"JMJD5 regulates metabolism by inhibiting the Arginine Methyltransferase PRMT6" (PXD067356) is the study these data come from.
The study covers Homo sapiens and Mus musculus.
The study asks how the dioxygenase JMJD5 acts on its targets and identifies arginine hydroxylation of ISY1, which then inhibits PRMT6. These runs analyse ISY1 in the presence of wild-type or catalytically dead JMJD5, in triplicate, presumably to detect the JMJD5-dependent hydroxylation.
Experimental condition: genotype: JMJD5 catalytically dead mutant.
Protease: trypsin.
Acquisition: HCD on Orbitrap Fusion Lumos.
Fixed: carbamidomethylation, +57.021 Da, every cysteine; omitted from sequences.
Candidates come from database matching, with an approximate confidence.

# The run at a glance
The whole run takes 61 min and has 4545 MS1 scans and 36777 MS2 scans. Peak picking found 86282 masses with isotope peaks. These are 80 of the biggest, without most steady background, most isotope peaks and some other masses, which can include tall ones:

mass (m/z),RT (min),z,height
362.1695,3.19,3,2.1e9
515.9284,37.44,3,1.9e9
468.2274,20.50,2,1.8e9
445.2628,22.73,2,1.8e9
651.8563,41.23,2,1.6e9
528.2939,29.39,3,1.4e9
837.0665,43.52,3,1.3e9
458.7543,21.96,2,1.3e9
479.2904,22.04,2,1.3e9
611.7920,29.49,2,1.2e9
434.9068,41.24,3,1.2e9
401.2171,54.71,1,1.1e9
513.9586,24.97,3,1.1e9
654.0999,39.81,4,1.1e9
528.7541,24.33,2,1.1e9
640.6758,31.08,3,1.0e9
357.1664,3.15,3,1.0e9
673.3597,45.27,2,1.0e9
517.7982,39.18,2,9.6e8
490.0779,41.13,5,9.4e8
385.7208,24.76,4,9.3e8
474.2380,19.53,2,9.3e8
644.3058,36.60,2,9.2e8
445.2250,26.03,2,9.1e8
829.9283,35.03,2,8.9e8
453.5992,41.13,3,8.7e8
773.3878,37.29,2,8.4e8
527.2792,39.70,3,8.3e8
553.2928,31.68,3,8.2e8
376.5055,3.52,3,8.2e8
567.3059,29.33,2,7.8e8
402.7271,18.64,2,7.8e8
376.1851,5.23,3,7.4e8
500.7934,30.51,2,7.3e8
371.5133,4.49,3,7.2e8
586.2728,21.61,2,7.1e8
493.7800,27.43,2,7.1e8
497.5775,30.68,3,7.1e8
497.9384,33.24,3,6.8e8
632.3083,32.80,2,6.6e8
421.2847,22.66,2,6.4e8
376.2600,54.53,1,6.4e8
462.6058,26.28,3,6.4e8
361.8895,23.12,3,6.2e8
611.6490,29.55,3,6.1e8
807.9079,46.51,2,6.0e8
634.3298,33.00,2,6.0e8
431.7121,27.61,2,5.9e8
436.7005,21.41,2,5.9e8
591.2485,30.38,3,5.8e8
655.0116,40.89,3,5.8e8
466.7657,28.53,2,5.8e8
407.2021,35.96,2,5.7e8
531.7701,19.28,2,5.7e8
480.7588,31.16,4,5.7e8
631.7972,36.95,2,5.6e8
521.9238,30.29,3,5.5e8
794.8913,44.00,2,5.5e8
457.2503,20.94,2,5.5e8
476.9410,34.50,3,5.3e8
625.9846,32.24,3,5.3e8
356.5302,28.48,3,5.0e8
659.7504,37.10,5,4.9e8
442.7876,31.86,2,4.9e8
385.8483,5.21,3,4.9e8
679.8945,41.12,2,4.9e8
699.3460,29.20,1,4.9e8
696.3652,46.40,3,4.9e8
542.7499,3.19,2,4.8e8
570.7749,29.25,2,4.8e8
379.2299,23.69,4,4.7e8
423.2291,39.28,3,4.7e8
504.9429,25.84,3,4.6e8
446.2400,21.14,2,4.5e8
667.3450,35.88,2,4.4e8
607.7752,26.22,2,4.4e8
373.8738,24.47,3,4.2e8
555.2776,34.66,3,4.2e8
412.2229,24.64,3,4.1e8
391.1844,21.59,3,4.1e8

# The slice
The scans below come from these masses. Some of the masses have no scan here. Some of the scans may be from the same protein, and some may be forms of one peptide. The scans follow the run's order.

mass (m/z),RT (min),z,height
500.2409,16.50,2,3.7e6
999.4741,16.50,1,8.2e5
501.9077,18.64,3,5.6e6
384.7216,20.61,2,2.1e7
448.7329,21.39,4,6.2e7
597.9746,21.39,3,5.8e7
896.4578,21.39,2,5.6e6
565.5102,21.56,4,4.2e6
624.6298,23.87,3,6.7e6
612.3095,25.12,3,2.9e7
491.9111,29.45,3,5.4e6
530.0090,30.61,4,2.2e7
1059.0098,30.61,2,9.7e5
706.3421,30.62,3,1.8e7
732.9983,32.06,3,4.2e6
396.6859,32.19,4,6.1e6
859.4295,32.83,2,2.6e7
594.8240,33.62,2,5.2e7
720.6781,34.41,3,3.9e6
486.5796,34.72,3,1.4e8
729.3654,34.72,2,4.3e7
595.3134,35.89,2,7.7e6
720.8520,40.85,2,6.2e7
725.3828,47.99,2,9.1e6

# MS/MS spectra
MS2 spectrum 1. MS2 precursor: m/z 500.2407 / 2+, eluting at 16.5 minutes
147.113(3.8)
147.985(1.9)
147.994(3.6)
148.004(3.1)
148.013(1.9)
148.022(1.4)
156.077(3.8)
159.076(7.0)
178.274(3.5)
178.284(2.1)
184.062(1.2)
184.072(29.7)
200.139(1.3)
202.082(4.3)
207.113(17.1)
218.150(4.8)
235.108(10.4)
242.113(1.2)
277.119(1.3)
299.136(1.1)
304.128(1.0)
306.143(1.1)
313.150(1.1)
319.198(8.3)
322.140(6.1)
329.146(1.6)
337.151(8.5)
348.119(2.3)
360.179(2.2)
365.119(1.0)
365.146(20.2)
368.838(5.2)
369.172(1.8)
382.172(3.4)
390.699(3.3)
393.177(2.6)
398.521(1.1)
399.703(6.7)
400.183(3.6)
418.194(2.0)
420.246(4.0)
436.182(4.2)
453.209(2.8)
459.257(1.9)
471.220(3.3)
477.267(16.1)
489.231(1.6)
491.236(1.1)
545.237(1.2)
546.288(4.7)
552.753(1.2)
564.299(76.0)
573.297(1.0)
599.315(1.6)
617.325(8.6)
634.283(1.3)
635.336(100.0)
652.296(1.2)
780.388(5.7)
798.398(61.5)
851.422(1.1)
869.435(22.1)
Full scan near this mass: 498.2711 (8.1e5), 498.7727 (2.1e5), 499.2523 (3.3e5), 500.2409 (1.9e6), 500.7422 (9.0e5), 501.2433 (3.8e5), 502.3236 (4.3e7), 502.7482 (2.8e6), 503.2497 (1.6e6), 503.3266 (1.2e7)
Explained peaks: 147.113 (y1) | 159.076 (int AS) | 184.072 (b2-H2O) | 200.139 (y2-H2O) | 202.082 (b2) | 207.113 (int AY-CO) | 218.150 (y2) | 235.108 (int AY) | 304.128 (int YAS-H2O) | 306.143 (int AYA) | 319.198 (y3) | 322.140 (int YAS) | 337.151 (a3) | 365.146 (b3) | 390.699 (y8-H2O++) | 393.177 (int AYAS) | 399.703 (y8++) | 420.246 (y4) | 436.182 (b4) | 459.257 (y5-H2O) | 477.267 (y5) | 491.236 (p-H2O++) | 546.288 (y6-H2O) | 564.299 (y6) | 617.325 (y7-H2O) | 635.336 (y7) | 780.388 (y8-H2O) | 798.398 (y8) | 851.422 (y9-H2O) | 869.435 (y9)
Rank 1: [Carbamyl]-SAYASGTTAK (highly likely)
Protein: Afadin (AFDN, P55196)

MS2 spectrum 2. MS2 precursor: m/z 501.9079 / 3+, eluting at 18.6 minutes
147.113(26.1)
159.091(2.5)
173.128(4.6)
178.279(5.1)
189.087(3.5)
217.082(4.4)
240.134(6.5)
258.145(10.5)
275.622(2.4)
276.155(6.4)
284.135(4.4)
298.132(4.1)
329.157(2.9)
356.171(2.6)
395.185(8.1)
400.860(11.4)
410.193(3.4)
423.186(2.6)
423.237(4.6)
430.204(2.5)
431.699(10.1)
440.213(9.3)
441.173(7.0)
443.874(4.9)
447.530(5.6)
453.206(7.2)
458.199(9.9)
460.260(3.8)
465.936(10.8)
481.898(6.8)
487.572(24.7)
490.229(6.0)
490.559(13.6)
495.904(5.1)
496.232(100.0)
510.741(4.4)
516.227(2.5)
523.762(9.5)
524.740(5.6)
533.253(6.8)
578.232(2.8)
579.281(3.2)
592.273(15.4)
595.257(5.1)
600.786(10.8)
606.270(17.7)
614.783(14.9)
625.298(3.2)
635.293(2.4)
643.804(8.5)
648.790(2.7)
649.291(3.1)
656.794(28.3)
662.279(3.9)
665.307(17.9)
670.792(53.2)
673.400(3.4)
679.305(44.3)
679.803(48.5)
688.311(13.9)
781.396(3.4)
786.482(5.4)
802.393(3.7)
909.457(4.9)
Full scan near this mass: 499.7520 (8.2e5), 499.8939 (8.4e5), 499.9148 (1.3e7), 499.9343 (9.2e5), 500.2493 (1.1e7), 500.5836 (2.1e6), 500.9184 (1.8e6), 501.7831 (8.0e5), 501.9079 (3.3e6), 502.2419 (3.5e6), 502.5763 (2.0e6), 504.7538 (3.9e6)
Explained peaks: 147.113 (y1) | 159.091 (immonium W) | 258.145 (y2-H2O) | 276.155 (y2) | 298.132 (b4++) | 329.157 (b2) | 430.204 (a3) | 431.699 (b6-NH3++) | 440.213 (b6++) | 441.173 (b3-NH3) | 458.199 (b3) | 495.904 (p-H2O+++) | 496.232 (p-NH3+++) | 523.762 (y7++) | 524.740 (b7-NH3++) | 533.253 (b7++) | 578.232 (b4-NH3) | 579.281 (y8-H2O++) | 595.257 (b4) | 606.270 (b8-NH3++) | 614.783 (b8++) | 625.298 (y4) | 635.293 (int RWYE) | 643.804 (y9-H2O++) | 670.792 (b9-NH3++) | 679.305 (b9++) | 679.803 (b9++ iso1) | 781.396 (y5) | 909.457 (y6)
Rank 1: [Carbamyl]-REEHQRWYEK (more likely than not)
Protein: Afadin (AFDN, P55196), if the peptide is right

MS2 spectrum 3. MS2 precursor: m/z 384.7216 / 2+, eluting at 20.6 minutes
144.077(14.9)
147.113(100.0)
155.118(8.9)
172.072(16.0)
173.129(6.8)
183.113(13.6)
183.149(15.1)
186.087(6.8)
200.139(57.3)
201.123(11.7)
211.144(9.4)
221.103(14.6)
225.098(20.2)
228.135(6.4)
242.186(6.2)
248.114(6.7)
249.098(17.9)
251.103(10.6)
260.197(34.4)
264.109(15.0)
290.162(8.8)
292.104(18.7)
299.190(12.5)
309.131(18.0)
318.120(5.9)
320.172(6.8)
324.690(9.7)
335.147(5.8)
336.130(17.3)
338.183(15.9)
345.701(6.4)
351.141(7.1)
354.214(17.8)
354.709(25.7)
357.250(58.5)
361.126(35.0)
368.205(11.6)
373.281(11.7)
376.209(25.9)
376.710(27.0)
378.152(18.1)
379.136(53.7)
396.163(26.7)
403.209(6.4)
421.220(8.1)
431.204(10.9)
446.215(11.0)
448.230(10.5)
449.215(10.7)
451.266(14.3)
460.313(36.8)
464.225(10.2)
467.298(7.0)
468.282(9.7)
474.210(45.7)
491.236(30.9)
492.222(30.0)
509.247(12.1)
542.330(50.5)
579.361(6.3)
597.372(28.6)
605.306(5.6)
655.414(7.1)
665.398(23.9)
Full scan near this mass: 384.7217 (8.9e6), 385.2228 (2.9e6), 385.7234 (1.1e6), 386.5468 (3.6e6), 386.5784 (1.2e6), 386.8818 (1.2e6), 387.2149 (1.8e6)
Explained peaks: 144.077 (a2) | 147.113 (y1) | 172.072 (b2) | 242.186 (y2-H2O) | 260.197 (y2) | 299.190 (y5++) | 309.131 (b3) | 320.172 (int HSL-H2O) | 338.183 (int HSL) | 373.281 (y3) | 376.209 (p-NH3++) | 378.152 (b4-H2O) | 396.163 (b4) | 451.266 (int HSLI) | 460.313 (y4) | 491.236 (b5-H2O) | 509.247 (b5) | 579.361 (y5-H2O) | 597.372 (y5)
Rank 1: [Carbamyl]-AGHSLIK (highly likely)
Protein: Unconventional myosin-Ib (Myo1b, P46735, Mus musculus)

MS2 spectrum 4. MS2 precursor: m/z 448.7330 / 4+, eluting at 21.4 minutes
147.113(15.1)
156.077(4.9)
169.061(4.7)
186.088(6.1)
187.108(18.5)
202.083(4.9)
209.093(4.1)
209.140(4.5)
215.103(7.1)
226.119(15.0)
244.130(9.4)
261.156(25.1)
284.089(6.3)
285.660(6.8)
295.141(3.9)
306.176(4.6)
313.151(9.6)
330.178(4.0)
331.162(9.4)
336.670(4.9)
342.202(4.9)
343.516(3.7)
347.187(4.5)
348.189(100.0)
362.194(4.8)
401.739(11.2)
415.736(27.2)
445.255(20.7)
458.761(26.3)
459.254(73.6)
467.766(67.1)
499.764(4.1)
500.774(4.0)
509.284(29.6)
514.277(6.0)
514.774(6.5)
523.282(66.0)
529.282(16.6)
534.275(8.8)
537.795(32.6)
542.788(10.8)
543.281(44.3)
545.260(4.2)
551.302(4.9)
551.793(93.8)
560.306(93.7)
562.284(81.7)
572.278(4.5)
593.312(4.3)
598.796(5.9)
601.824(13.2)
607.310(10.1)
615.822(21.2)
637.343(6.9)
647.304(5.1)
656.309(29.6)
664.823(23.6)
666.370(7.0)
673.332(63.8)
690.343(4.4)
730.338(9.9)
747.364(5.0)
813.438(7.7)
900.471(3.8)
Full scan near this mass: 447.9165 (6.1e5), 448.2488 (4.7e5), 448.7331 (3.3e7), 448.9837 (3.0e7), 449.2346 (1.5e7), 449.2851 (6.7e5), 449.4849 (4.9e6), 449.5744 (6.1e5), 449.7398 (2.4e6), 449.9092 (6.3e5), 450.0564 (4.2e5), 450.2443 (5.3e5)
Explained peaks: 147.113 (y1) | 186.088 (int QG) | 187.108 (int VS) | 202.083 (int SN) | 215.103 (int DV) | 244.130 (y2-NH3) | 261.156 (y2) | 285.660 (b4++) | 330.178 (y3-H2O) | 331.162 (y3-NH3) | 336.670 (y6-H2O++) | 342.202 (b5++) | 348.189 (y3) | 415.736 (b6++) | 459.254 (b7++) | 514.277 (b8-H2O++) | 514.774 (b8-NH3++) | 523.282 (b8++) | 542.788 (b9-H2O++) | 543.281 (b9-NH3++) | 545.260 (y5-NH3) | 551.793 (b9++) | 562.284 (y5) | 607.310 (b10-NH3++) | 615.822 (b10++) | 664.823 (b11-NH3++) | 666.370 (b5-NH3) | 673.332 (b11++) | 690.343 (y6) | 730.338 (y7-NH3) | 747.364 (y7) | 813.438 (b6-NH3) | 900.471 (b7-NH3)
Rank 1: ERQRLFSQGQDVSNK (almost certain)
Protein: Afadin (AFDN, P55196)

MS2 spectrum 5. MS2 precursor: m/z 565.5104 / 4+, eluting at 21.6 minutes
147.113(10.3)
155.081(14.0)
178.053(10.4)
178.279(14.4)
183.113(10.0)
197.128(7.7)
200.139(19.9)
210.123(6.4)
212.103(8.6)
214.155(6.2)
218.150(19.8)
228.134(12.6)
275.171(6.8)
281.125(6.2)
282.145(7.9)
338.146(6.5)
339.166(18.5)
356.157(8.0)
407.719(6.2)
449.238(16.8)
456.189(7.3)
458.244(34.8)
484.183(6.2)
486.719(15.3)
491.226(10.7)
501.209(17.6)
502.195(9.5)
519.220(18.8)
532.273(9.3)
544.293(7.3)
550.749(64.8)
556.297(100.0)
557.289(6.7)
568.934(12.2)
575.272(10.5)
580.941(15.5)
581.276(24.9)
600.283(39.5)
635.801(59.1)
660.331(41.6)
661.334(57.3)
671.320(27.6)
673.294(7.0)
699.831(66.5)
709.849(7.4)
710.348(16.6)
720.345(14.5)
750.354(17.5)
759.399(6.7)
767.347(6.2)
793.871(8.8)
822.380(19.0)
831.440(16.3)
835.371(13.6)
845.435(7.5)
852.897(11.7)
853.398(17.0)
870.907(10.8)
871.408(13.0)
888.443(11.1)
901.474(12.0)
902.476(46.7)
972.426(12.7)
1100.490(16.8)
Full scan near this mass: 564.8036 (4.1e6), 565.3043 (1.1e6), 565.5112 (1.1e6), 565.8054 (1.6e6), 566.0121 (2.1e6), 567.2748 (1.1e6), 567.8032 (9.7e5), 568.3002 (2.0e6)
Explained peaks: 147.113 (y1) | 155.081 (b2) | 200.139 (y2-H2O) | 212.103 (int PN) | 218.150 (y2) | 228.134 (int AVG) | 338.146 (b4-H2O) | 356.157 (b4) | 486.719 (y8++) | 491.226 (a5) | 501.209 (b5-H2O) | 502.195 (b5-NH3) | 519.220 (b5) | 550.749 (y10++) | 580.941 (y18+++) | 581.276 (y18+++ iso1) | 600.283 (y11++) | 635.801 (y12++) | 671.320 (y13++) | 673.294 (b7) | 699.831 (y14++) | 720.345 (y6) | 750.354 (y15++) | 793.871 (y16++) | 822.380 (y17++) | 835.371 (y7) | 870.907 (y18++) | 871.408 (y18++ iso1) | 972.426 (y8) | 1100.490 (y10)
Rank 1: GPNSYPGSTGAAVGAHDACRDAK (almost certain)
Protein: Afadin (AFDN, P55196)

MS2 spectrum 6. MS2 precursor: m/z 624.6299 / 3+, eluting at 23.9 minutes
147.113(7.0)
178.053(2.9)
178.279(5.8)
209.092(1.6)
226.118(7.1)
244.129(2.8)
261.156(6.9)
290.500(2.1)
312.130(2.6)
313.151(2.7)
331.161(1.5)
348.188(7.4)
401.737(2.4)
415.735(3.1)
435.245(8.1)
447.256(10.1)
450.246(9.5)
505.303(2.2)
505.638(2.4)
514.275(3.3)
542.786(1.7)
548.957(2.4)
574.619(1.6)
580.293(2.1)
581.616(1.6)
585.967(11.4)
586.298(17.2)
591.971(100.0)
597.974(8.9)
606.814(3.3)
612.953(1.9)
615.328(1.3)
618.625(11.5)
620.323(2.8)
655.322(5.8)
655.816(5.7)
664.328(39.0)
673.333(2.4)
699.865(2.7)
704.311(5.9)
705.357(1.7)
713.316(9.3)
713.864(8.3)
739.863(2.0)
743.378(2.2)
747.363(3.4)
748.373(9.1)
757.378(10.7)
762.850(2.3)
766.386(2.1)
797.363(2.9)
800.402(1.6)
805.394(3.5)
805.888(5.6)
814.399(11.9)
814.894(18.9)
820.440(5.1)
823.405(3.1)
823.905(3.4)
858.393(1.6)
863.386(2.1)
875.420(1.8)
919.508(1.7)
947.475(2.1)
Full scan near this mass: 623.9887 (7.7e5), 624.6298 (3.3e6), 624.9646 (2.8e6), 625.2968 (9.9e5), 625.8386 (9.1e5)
Relative to scan 4, this peptide measures about 79.96 Da heavier. The peaks in common include scan 4's b6++, y1, y2, y3 and y7. Moved by the same mass, divided by the ion's charge: scan 4's b11++ to 713.316.
Explained peaks: 147.113 (y1) | 244.129 (y2-NH3) | 261.156 (y2) | 331.161 (y3-NH3) | 348.188 (y3) | 415.735 (b6++) | 447.256 (y4) | 450.246 (b7-H3PO4++) | 514.275 (b8-H3PO4++) | 542.786 (b9-H3PO4++) | 581.616 (y14+++) | 591.971 (p-H3PO4+++) | 606.814 (b10-H3PO4++) | 618.625 (p-H2O+++) | 664.328 (b11-H3PO4++) | 704.311 (b11-H2O++) | 713.316 (b11++) | 713.864 (b12-H3PO4++) | 747.363 (y7) | 757.378 (b13-H3PO4++) | 762.850 (b12++) | 797.363 (b13-H2O++) | 814.399 (b14-H3PO4++) | 814.894 (b14-H3PO4++ iso1) | 858.393 (y8-NH3) | 863.386 (b14++) | 875.420 (y8)
Rank 1: ERQRLFS[Phospho]QGQDVSNK (almost certain)
Protein: Afadin (AFDN, P55196)

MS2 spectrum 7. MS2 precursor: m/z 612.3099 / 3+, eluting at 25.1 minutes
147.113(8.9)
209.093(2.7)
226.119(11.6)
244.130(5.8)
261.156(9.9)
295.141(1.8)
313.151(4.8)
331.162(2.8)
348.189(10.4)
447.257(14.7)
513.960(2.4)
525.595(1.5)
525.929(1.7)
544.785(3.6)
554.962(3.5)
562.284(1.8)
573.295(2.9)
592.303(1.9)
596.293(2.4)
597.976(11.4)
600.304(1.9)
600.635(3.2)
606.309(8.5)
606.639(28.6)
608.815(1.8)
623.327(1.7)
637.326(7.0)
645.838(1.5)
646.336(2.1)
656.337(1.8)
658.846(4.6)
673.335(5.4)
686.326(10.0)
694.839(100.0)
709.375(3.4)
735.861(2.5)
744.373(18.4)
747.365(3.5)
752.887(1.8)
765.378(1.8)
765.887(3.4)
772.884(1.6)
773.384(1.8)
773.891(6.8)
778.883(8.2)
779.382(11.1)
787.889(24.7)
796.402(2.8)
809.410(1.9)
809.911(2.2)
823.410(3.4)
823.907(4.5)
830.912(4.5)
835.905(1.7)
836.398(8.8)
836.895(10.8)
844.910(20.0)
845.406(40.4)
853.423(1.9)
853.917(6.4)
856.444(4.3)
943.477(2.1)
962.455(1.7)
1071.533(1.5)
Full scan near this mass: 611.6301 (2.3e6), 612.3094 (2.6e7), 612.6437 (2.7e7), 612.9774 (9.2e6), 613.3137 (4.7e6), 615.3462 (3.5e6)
Relative to scan 4, this peptide measures about 43.00 Da heavier. Recurring here: scan 4's y1, y2, y3, y5 and y7. Moved by the same mass, divided by the ion's charge: that scan's b8++ to 544.785, b9++ to 573.295, b10++ to 637.326, b11++ to 694.839.
Explained peaks: 147.113 (y1) | 244.130 (y2-NH3) | 261.156 (y2) | 331.162 (y3-NH3) | 348.189 (y3) | 447.257 (y4) | 544.785 (b8++) | 554.962 (y14+++) | 562.284 (y5) | 573.295 (b9++) | 596.293 (b4-NH3) | 606.309 (p-H2O+++) | 606.639 (p-NH3+++) | 637.326 (b10++) | 686.326 (b11-NH3++) | 694.839 (b11++) | 709.375 (b5-NH3) | 735.861 (b12-NH3++) | 744.373 (b12++) | 747.365 (y7) | 778.883 (b13-H2O++) | 779.382 (b13-NH3++) | 787.889 (b13++) | 835.905 (b14-H2O++) | 836.398 (b14-NH3++) | 836.895 (b14-NH3++ iso1) | 844.910 (b14++) | 845.406 (b14++ iso1) | 856.444 (b6-NH3) | 943.477 (b7-NH3) | 962.455 (y9) | 1071.533 (b8-NH3)
Rank 1: [Carbamyl]-ERQRLFSQGQDVSNK (more likely than not)
Protein: Afadin (AFDN, P55196), if the peptide is right

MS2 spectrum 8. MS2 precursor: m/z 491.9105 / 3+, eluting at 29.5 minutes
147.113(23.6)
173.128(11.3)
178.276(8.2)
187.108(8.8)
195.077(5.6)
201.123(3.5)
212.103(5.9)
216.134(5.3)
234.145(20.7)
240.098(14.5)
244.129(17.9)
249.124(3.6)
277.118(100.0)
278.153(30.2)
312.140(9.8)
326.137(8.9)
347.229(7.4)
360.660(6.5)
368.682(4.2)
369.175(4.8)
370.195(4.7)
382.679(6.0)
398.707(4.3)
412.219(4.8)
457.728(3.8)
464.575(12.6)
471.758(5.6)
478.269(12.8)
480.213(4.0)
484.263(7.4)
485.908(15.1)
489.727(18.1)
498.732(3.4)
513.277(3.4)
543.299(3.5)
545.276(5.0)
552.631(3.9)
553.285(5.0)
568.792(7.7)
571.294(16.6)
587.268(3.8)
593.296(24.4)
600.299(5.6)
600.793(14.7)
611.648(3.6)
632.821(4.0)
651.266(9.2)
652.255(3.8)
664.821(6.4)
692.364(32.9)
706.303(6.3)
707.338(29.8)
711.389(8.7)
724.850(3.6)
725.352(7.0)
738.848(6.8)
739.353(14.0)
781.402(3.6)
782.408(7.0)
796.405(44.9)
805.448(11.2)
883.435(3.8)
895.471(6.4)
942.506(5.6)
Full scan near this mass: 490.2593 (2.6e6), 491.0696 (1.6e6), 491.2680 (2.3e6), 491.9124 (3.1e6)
Explained peaks: 147.113 (y1) | 216.134 (y2-H2O) | 234.145 (y2) | 240.098 (b2-NH3) | 326.137 (b5-H2O++) | 347.229 (y3) | 382.679 (b6-H2O++) | 471.758 (y8++) | 478.269 (y4) | 485.908 (p-H2O+++) | 489.727 (b8-H2O++) | 498.732 (b8++) | 513.277 (y9-CH4SO++) | 545.276 (y9++) | 593.296 (y5) | 600.299 (y10-H2O++) | 600.793 (y10-NH3++) | 651.266 (b5-H2O) | 652.255 (b5-NH3) | 664.821 (y11-NH3++) | 692.364 (y6) | 805.448 (y7) | 942.506 (y8)
Rank 1: QQQM[Oxidation]HIVDMLSK (almost certain)
Protein: Afadin (AFDN, P55196)

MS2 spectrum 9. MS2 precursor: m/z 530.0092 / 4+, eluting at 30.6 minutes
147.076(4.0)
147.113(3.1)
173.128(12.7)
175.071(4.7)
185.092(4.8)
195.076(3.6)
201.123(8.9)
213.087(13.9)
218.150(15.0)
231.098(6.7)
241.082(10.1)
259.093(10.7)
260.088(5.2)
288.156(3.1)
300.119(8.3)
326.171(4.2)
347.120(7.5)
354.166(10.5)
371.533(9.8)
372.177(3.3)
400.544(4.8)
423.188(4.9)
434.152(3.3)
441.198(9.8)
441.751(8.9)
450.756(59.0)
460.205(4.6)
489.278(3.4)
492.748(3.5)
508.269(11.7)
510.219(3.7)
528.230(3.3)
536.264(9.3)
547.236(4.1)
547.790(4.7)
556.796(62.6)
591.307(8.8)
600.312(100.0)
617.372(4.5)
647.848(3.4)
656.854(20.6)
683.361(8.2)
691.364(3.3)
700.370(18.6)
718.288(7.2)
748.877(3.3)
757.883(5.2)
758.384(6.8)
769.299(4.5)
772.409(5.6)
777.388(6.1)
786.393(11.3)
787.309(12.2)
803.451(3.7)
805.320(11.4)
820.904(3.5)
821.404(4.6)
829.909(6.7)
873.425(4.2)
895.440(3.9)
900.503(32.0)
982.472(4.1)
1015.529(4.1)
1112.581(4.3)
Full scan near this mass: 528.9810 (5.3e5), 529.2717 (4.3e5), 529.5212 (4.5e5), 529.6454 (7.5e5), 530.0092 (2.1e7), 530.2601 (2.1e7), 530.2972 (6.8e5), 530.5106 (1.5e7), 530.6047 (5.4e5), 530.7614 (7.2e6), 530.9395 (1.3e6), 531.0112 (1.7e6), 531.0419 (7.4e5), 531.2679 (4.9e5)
Explained peaks: 147.076 (int SS-CO) | 147.113 (y1) | 175.071 (int SS) | 185.092 (int SP) | 201.123 (y2-NH3) | 213.087 (int PD) | 218.150 (y2) | 231.098 (a2) | 241.082 (b2-H2O) | 259.093 (b2) | 260.088 (int SGD) | 288.156 (int LSS) | 300.119 (int SPD) | 347.120 (int SSGD) | 354.166 (b3-H2O) | 371.533 (y9+++) | 372.177 (b3) | 400.544 (y10+++) | 441.198 (b4-H2O) | 441.751 (y7-H2O++) | 450.756 (y7++) | 489.278 (y4) | 508.269 (y8++) | 528.230 (b5-H2O) | 547.790 (y9-H2O++) | 556.796 (y9++) | 591.307 (y10-H2O++) | 600.312 (y10++) | 617.372 (y5) | 647.848 (y11-H2O++) | 656.854 (y11++) | 683.361 (int PWKRD) | 691.364 (y12-H2O++) | 700.370 (y12++) | 718.288 (b7) | 748.877 (y13-H2O++) | 757.883 (y13++) | 758.384 (y13++ iso1) | 777.388 (y14-H2O++) | 786.393 (y14++) | 787.309 (b8-H2O) | 803.451 (y6) | 805.320 (b8) | 820.904 (y15-H2O++) | 821.404 (y15-NH3++) | 829.909 (y15++) | 873.425 (y16++) | 900.503 (y7) | 1015.529 (y8) | 1112.581 (y9)
Rank 1: EELSSGDSLSPDPWKRDAK (almost certain)
Protein: Afadin (AFDN, P55196)

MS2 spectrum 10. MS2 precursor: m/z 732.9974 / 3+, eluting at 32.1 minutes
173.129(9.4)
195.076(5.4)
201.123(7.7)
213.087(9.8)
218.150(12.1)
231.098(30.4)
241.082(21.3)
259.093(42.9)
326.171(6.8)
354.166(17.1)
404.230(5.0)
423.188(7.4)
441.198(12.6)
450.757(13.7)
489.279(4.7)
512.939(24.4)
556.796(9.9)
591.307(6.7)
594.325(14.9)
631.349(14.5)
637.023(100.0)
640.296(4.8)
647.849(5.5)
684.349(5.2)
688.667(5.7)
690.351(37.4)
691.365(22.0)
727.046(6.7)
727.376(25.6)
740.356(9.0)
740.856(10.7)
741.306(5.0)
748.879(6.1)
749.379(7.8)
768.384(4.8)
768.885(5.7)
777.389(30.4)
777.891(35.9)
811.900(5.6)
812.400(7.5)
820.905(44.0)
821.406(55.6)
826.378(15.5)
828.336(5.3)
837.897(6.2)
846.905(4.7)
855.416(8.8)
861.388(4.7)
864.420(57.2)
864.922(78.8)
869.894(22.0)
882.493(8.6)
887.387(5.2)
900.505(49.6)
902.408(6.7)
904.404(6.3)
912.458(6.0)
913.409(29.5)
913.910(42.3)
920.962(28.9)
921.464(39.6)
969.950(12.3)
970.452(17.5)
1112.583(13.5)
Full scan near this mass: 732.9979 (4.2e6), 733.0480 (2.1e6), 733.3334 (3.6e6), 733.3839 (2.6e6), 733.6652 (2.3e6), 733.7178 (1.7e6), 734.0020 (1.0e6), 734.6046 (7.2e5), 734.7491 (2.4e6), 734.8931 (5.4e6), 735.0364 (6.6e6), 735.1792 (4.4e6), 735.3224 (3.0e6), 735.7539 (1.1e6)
Compared with scan 9, the neutral mass is about 79.96 Da heavier. The peaks in common include scan 9's b2, y2, y4, y7, y7++, y9 and y9++. Shifted by that mass, divided by the ion's charge: that scan's y10++ to 640.296, y12++ to 740.356, y14++ to 826.378, y15++ to 869.894, y16++ to 913.409.
Explained peaks: 201.123 (y2-NH3) | 213.087 (int PD) | 218.150 (y2) | 231.098 (a2) | 241.082 (b2-H2O) | 259.093 (b2) | 354.166 (b3-H2O) | 441.198 (b4-H2O) | 450.757 (y7++) | 489.279 (y4) | 556.796 (y9++) | 591.307 (y10-H3PO4++) | 640.296 (y10++) | 647.849 (y11-H3PO4++) | 691.365 (y12-H3PO4++) | 740.356 (y12++) | 740.856 (y12++ iso1) | 748.879 (y13-H3PO4++) | 749.379 (y13-H3PO4++ iso1) | 777.389 (y14-H3PO4++) | 777.891 (y14-H3PO4++ iso1) | 820.905 (y15-H3PO4++) | 821.406 (y15-H3PO4++ iso1) | 826.378 (y14++) | 861.388 (y15-NH3++) | 864.420 (y16-H3PO4++) | 864.922 (y16-H3PO4++ iso1) | 869.894 (y15++) | 882.493 (y7-H2O) | 900.505 (y7) | 904.404 (y16-H2O++) | 913.409 (y16++) | 913.910 (y16++ iso1) | 920.962 (y17-H3PO4++) | 921.464 (y17-H3PO4++ iso1) | 969.950 (y17++) | 970.452 (y17++ iso1) | 1112.583 (y9)
Rank 1: EELSSGDSLS[Phospho]PDPWKRDAK (almost certain)
Protein: Afadin (AFDN, P55196)

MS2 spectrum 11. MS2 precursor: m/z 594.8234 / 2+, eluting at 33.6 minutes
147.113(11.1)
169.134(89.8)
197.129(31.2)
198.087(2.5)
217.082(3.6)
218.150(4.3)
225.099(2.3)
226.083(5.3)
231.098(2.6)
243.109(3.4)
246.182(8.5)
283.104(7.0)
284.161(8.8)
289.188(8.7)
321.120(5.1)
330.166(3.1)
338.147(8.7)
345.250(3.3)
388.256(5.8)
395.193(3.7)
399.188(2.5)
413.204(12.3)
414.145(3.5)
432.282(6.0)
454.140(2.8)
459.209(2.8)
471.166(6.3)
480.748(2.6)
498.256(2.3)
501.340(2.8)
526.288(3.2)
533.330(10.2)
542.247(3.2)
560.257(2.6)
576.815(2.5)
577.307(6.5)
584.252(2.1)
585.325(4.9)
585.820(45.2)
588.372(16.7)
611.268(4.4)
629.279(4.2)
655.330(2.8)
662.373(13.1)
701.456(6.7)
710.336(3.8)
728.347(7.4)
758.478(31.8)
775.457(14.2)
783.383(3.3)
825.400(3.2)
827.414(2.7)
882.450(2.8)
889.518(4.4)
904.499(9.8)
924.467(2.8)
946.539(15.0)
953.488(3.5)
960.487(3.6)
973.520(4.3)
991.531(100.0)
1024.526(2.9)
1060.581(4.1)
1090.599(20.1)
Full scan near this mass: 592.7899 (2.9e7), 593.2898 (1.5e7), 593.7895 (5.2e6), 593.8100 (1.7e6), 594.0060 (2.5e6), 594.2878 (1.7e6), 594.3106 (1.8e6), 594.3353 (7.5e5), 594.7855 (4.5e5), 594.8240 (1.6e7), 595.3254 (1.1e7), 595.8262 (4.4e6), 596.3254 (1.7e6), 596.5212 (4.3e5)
Explained peaks: 147.113 (y1) | 218.150 (y2) | 225.099 (b2-H2O) | 226.083 (b2-NH3) | 243.109 (b2) | 283.104 (b3-NH3) | 289.188 (y3) | 388.256 (y4) | 414.145 (b4-NH3) | 471.166 (b5-NH3) | 501.340 (y5) | 584.252 (b6-NH3) | 585.820 (p-H2O++) | 588.372 (y6) | 701.456 (y7) | 758.478 (y8) | 783.383 (b8-H2O) | 882.450 (b9-H2O) | 889.518 (y9) | 946.539 (y10) | 953.488 (b10-H2O) | 1024.526 (b11-H2O) | 1060.581 (y11)
Rank 1: QNGMGLSIVAAK (almost certain)
Protein: Afadin (AFDN, P55196)

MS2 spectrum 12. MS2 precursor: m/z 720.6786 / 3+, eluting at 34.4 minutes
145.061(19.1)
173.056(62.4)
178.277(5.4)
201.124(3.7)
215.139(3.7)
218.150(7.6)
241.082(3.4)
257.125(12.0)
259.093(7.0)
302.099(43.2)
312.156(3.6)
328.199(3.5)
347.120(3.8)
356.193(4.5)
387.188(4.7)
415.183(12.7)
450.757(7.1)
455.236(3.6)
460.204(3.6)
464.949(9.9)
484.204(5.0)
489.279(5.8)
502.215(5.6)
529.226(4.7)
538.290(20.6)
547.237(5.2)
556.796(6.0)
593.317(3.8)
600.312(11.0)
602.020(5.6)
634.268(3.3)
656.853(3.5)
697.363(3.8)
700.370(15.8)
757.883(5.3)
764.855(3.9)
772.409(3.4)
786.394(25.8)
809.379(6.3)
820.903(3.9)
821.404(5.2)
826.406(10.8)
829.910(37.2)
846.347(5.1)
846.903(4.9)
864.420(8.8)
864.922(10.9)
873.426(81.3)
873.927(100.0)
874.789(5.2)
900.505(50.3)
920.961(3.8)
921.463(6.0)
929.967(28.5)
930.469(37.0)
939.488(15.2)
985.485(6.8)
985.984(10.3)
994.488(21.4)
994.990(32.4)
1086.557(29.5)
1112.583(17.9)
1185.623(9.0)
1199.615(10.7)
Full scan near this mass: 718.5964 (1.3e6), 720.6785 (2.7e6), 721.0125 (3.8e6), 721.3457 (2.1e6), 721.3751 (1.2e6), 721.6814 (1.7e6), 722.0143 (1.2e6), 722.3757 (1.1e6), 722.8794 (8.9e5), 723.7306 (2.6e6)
Compared with scan 9, this peptide measures about 43.01 Da heavier. Recurring here: that scan's y9++, y10++, y11++, y12++, y13++, y14++, y15++ and y16++. Shifted by that mass: scan 9's b2 to 302.099, b3 to 415.183.
Explained peaks: 145.061 (a1) | 173.056 (b1) | 201.124 (y2-NH3) | 218.150 (y2) | 302.099 (b2) | 347.120 (int SSGD) | 387.188 (a3) | 415.183 (b3) | 450.757 (y7++) | 484.204 (b4-H2O) | 489.279 (y4) | 502.215 (b4) | 556.796 (y9++) | 600.312 (y10++) | 656.853 (y11++) | 700.370 (y12++) | 757.883 (y13++) | 786.394 (y14++) | 820.903 (y15-H2O++) | 821.404 (y15-NH3++) | 829.910 (y15++) | 864.420 (y16-H2O++) | 864.922 (y16-H2O++ iso1) | 873.426 (y16++) | 873.927 (y16++ iso1) | 900.505 (y7) | 920.961 (y17-H2O++) | 921.463 (y17-NH3++) | 929.967 (y17++) | 930.469 (y17++ iso1) | 985.485 (y18-H2O++) | 985.984 (y18-NH3++) | 994.488 (y18++) | 994.990 (y18++ iso1) | 1112.583 (y9) | 1199.615 (y10)
Rank 1: [Carbamyl]-EELSSGDSLSPDPWKRDAK (highly likely)
Protein: Afadin (AFDN, P55196)

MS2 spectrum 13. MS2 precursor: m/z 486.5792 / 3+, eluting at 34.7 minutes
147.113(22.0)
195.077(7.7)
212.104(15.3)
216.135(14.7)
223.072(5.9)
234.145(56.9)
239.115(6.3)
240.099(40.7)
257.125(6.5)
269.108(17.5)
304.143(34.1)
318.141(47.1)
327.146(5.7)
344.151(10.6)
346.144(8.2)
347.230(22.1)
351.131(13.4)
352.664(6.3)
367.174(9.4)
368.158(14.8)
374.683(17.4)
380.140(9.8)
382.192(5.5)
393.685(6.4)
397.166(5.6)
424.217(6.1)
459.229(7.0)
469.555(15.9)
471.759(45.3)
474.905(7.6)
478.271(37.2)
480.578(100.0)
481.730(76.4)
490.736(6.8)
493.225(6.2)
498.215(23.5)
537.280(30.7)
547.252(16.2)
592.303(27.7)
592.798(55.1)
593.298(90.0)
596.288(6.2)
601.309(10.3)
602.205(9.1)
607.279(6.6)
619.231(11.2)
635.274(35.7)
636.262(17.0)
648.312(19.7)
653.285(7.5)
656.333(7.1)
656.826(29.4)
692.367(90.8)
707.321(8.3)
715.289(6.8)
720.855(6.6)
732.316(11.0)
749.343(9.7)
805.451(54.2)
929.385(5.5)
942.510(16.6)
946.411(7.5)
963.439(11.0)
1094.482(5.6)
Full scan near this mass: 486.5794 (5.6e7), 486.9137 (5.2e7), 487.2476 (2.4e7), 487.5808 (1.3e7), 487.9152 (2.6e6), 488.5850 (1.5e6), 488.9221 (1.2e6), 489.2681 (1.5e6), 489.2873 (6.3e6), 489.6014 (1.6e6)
Compared with scan 8, the neutral mass is about 15.99 Da lighter. Shared peaks include that scan's y2, y3, y4, y5, y6, y7, y8 and y8++. Moved by the same mass, divided by the ion's charge: that scan's b8++ to 490.736, y9++ to 537.280.
Explained peaks: 147.113 (y1) | 216.135 (y2-H2O) | 234.145 (y2) | 239.115 (b2-H2O) | 240.099 (b2-NH3) | 257.125 (b2) | 269.108 (int MH) | 318.141 (b5-H2O++) | 327.146 (b5++) | 346.144 (int VDM) | 347.230 (y3) | 367.174 (b3-H2O) | 368.158 (b3-NH3) | 374.683 (b6-H2O++) | 382.192 (int MHI) | 397.166 (int QMH) | 424.217 (b7-H2O++) | 459.229 (int IVDM) | 471.759 (y8++) | 478.271 (y4) | 480.578 (p-H2O+++) | 481.730 (b8-H2O++) | 490.736 (b8++) | 498.215 (b4-H2O) | 537.280 (y9++) | 547.252 (b9-H2O++) | 592.303 (y10-H2O++) | 592.798 (y10-NH3++) | 593.298 (y5) | 601.309 (y10++) | 635.274 (b5-H2O) | 636.262 (b5-NH3) | 653.285 (b5) | 656.333 (y11-H2O++) | 656.826 (y11-NH3++) | 692.367 (y6) | 749.343 (b6-NH3) | 805.451 (y7) | 942.510 (y8) | 963.439 (b8-NH3) | 1094.482 (b9-NH3)
Rank 1: QQQMHIVDMLSK (almost certain)
Protein: Afadin (AFDN, P55196)

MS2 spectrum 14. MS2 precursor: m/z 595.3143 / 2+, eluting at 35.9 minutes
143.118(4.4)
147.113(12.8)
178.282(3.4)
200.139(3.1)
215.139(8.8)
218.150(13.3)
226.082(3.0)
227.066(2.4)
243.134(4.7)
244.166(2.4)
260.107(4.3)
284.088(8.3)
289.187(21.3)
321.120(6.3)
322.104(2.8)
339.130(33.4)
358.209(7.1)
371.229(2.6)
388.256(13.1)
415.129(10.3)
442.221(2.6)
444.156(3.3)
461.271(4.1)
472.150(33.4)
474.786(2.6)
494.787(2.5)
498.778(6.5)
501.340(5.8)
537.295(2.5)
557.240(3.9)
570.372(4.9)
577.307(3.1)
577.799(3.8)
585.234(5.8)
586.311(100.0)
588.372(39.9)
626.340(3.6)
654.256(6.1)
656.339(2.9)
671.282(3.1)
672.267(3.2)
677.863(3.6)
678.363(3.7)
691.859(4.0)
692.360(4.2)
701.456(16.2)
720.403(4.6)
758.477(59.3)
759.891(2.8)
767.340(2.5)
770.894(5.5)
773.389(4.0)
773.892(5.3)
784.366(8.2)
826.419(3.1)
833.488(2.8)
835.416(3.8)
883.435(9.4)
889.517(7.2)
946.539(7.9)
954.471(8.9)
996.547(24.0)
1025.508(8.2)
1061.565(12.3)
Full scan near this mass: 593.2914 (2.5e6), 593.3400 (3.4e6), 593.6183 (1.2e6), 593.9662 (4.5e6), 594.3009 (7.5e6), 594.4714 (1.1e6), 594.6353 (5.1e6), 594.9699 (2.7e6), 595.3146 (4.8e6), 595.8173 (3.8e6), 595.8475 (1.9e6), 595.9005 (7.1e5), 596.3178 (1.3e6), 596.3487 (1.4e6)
Against scan 11, this peptide measures about 0.98 Da heavier. Shared peaks include that scan's y3, y4, y5, y6, y7, y8, y9 and y10. Moved by the same mass: that scan's y11 to 1061.565.
Explained peaks: 147.113 (y1) | 200.139 (y2-H2O) | 218.150 (y2) | 226.082 (b2-H2O) | 227.066 (b2-NH3) | 284.088 (b3-NH3) | 289.187 (y3) | 371.229 (y4-NH3) | 388.256 (y4) | 415.129 (b4-NH3) | 472.150 (b5-NH3) | 501.340 (y5) | 585.234 (b6-NH3) | 586.311 (p-H2O++) | 588.372 (y6) | 671.282 (b7-H2O) | 672.267 (b7-NH3) | 701.456 (y7) | 758.477 (y8) | 784.366 (b8-H2O) | 883.435 (b9-H2O) | 889.517 (y9) | 946.539 (y10) | 954.471 (b10-H2O) | 1025.508 (b11-H2O) | 1061.565 (y11)
Rank 1: QN[Deamidated]GMGLSIVAAK (almost certain)
Protein: Afadin (AFDN, P55196)

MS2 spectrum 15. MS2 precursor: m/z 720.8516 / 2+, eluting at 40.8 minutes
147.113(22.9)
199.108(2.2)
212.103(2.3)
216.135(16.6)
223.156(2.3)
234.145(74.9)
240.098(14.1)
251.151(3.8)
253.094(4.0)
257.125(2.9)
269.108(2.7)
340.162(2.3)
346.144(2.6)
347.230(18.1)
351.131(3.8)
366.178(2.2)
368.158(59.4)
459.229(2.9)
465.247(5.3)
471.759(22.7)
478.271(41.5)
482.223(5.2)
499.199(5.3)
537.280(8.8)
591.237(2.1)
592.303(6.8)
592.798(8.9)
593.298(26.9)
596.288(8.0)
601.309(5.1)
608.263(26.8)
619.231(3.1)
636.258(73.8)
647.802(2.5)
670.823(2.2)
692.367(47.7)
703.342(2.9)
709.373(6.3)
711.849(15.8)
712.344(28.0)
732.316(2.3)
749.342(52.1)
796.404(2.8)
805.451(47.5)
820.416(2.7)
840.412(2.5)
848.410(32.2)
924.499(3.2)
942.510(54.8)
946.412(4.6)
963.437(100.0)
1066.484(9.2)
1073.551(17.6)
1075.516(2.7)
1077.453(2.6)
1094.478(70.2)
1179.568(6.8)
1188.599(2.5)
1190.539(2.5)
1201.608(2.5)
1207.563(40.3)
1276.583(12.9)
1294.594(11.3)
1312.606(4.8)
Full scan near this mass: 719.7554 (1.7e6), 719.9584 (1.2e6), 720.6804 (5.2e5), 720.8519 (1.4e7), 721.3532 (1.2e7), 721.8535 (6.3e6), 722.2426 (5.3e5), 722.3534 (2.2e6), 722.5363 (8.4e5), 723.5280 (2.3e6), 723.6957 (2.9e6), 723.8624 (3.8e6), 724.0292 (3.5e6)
Compared with scan 13, the neutral mass is about 17.03 Da lighter. Shared peaks include that scan's y4, y5, y6, y7, y8, y8++, y9++ and y10++. Moved by the same mass, divided by the ion's charge: scan 13's b2 to 240.098, b5 to 636.258, b8++ to 482.223.
Explained peaks: 147.113 (y1) | 212.103 (a2) | 216.135 (y2-H2O) | 223.156 (int HI-CO) | 234.145 (y2) | 240.098 (b2) | 251.151 (int HI) | 257.125 (int QQ) | 269.108 (int MH) | 340.162 (a3) | 346.144 (int VDM) | 347.230 (y3) | 351.131 (b3-NH3) | 368.158 (b3) | 459.229 (int IVDM) | 465.247 (int HIVD) | 471.759 (y8++) | 478.271 (y4) | 482.223 (b8++) | 499.199 (b4) | 537.280 (y9++) | 592.303 (y10-H2O++) | 592.798 (y10-NH3++) | 593.298 (y5) | 601.309 (y10++) | 608.263 (a5) | 619.231 (b5-NH3) | 636.258 (b5) | 647.802 (b11++) | 692.367 (y6) | 711.849 (p-H2O++) | 712.344 (p-NH3++) | 732.316 (b6-NH3) | 749.342 (b6) | 805.451 (y7) | 820.416 (a7) | 848.410 (b7) | 924.499 (y8-H2O) | 942.510 (y8) | 946.412 (b8-NH3) | 963.437 (b8) | 1066.484 (a9) | 1073.551 (y9) | 1077.453 (b9-NH3) | 1094.478 (b9) | 1179.568 (a10) | 1190.539 (b10-NH3) | 1201.608 (y10) | 1207.563 (b10) | 1276.583 (b11-H2O) | 1294.594 (b11)
Rank 1: [Gln->pyro-Glu]-QQQMHIVDMLSK (almost certain)
Protein: Afadin (AFDN, P55196)

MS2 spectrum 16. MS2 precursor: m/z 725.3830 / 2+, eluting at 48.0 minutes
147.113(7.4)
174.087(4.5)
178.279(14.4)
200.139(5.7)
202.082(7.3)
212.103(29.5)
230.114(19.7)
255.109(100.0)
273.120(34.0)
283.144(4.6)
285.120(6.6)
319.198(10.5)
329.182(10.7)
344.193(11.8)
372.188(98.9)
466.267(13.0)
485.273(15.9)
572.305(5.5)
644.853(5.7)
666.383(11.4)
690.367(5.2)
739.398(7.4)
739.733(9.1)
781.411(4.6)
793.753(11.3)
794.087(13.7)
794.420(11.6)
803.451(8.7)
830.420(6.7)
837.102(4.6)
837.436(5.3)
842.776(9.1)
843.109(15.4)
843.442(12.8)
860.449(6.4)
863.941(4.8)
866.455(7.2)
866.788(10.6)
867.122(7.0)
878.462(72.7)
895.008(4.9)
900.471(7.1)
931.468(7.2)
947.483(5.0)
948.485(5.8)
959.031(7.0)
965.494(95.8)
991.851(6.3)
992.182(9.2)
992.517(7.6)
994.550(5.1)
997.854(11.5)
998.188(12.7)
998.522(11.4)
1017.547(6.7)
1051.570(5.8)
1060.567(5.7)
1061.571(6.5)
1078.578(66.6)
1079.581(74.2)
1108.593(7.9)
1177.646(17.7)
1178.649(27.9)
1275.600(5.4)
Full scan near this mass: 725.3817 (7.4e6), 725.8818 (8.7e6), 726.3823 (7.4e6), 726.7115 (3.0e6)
Explained peaks: 147.113 (y1) | 200.139 (y2-H2O) | 255.109 (b2-H2O) | 273.120 (b2) | 319.198 (y3) | 344.193 (a3) | 372.188 (b3) | 466.267 (y4) | 485.273 (b4) | 572.305 (b5) | 666.383 (y6) | 781.411 (y7) | 860.449 (y8-H2O) | 878.462 (y8) | 947.483 (y9-H2O) | 948.485 (y9-H2O iso1) | 965.494 (y9) | 1060.567 (y10-H2O) | 1061.571 (y10-H2O iso1) | 1078.578 (y10) | 1079.581 (y10 iso1) | 1177.646 (y11)
Rank 1: [Carbamyl]-TQVLSPDSLFTAK (highly likely)
Protein: Afadin (AFDN, P55196)

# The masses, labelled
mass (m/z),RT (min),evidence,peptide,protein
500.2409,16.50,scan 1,[Carbamyl]-SAYASGTTAK,AFDN
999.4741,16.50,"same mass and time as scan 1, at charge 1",[Carbamyl]-SAYASGTTAK,AFDN
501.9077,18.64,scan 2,[Carbamyl]-REEHQRWYEK (uncertain),"AFDN, if the peptide is right"
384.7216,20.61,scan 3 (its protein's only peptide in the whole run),[Carbamyl]-AGHSLIK,Myo1b (rests on one peptide)
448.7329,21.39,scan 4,ERQRLFSQGQDVSNK,AFDN
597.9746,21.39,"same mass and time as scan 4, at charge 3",ERQRLFSQGQDVSNK,AFDN
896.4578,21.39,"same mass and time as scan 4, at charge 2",ERQRLFSQGQDVSNK,AFDN
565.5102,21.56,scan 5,GPNSYPGSTGAAVGAHDACRDAK,AFDN
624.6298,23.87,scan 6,ERQRLFS[Phospho]QGQDVSNK,AFDN
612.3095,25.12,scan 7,[Carbamyl]-ERQRLFSQGQDVSNK (uncertain),"AFDN, if the peptide is right"
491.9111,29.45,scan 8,QQQM[Oxidation]HIVDMLSK,AFDN
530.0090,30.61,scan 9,EELSSGDSLSPDPWKRDAK,AFDN
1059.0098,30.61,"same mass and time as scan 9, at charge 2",EELSSGDSLSPDPWKRDAK,AFDN
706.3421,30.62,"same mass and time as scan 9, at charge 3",EELSSGDSLSPDPWKRDAK,AFDN
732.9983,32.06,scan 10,EELSSGDSLS[Phospho]PDPWKRDAK,AFDN
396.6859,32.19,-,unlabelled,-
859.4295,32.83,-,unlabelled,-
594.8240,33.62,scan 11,QNGMGLSIVAAK,AFDN
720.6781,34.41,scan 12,[Carbamyl]-EELSSGDSLSPDPWKRDAK,AFDN
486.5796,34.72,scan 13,QQQMHIVDMLSK,AFDN
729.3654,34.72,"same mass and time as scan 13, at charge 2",QQQMHIVDMLSK,AFDN
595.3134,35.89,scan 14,QN[Deamidated]GMGLSIVAAK,AFDN
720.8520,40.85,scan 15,[Gln->pyro-Glu]-QQQMHIVDMLSK,AFDN
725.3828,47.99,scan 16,[Carbamyl]-TQVLSPDSLFTAK,AFDN

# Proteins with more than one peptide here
- Scans 1, 4, 5, 6, 8, 9, 10, 11, 12, 13, 14, 15 and 16: 7 peptides of Afadin (AFDN, P55196). These scans cover residues 1015-1026, 1187-1196, 1503-1521, 1527-1538, 1717-1729, 1746-1768 and 1793-1807 of its 1824 residues. Scans 2 and 7 may belong here too.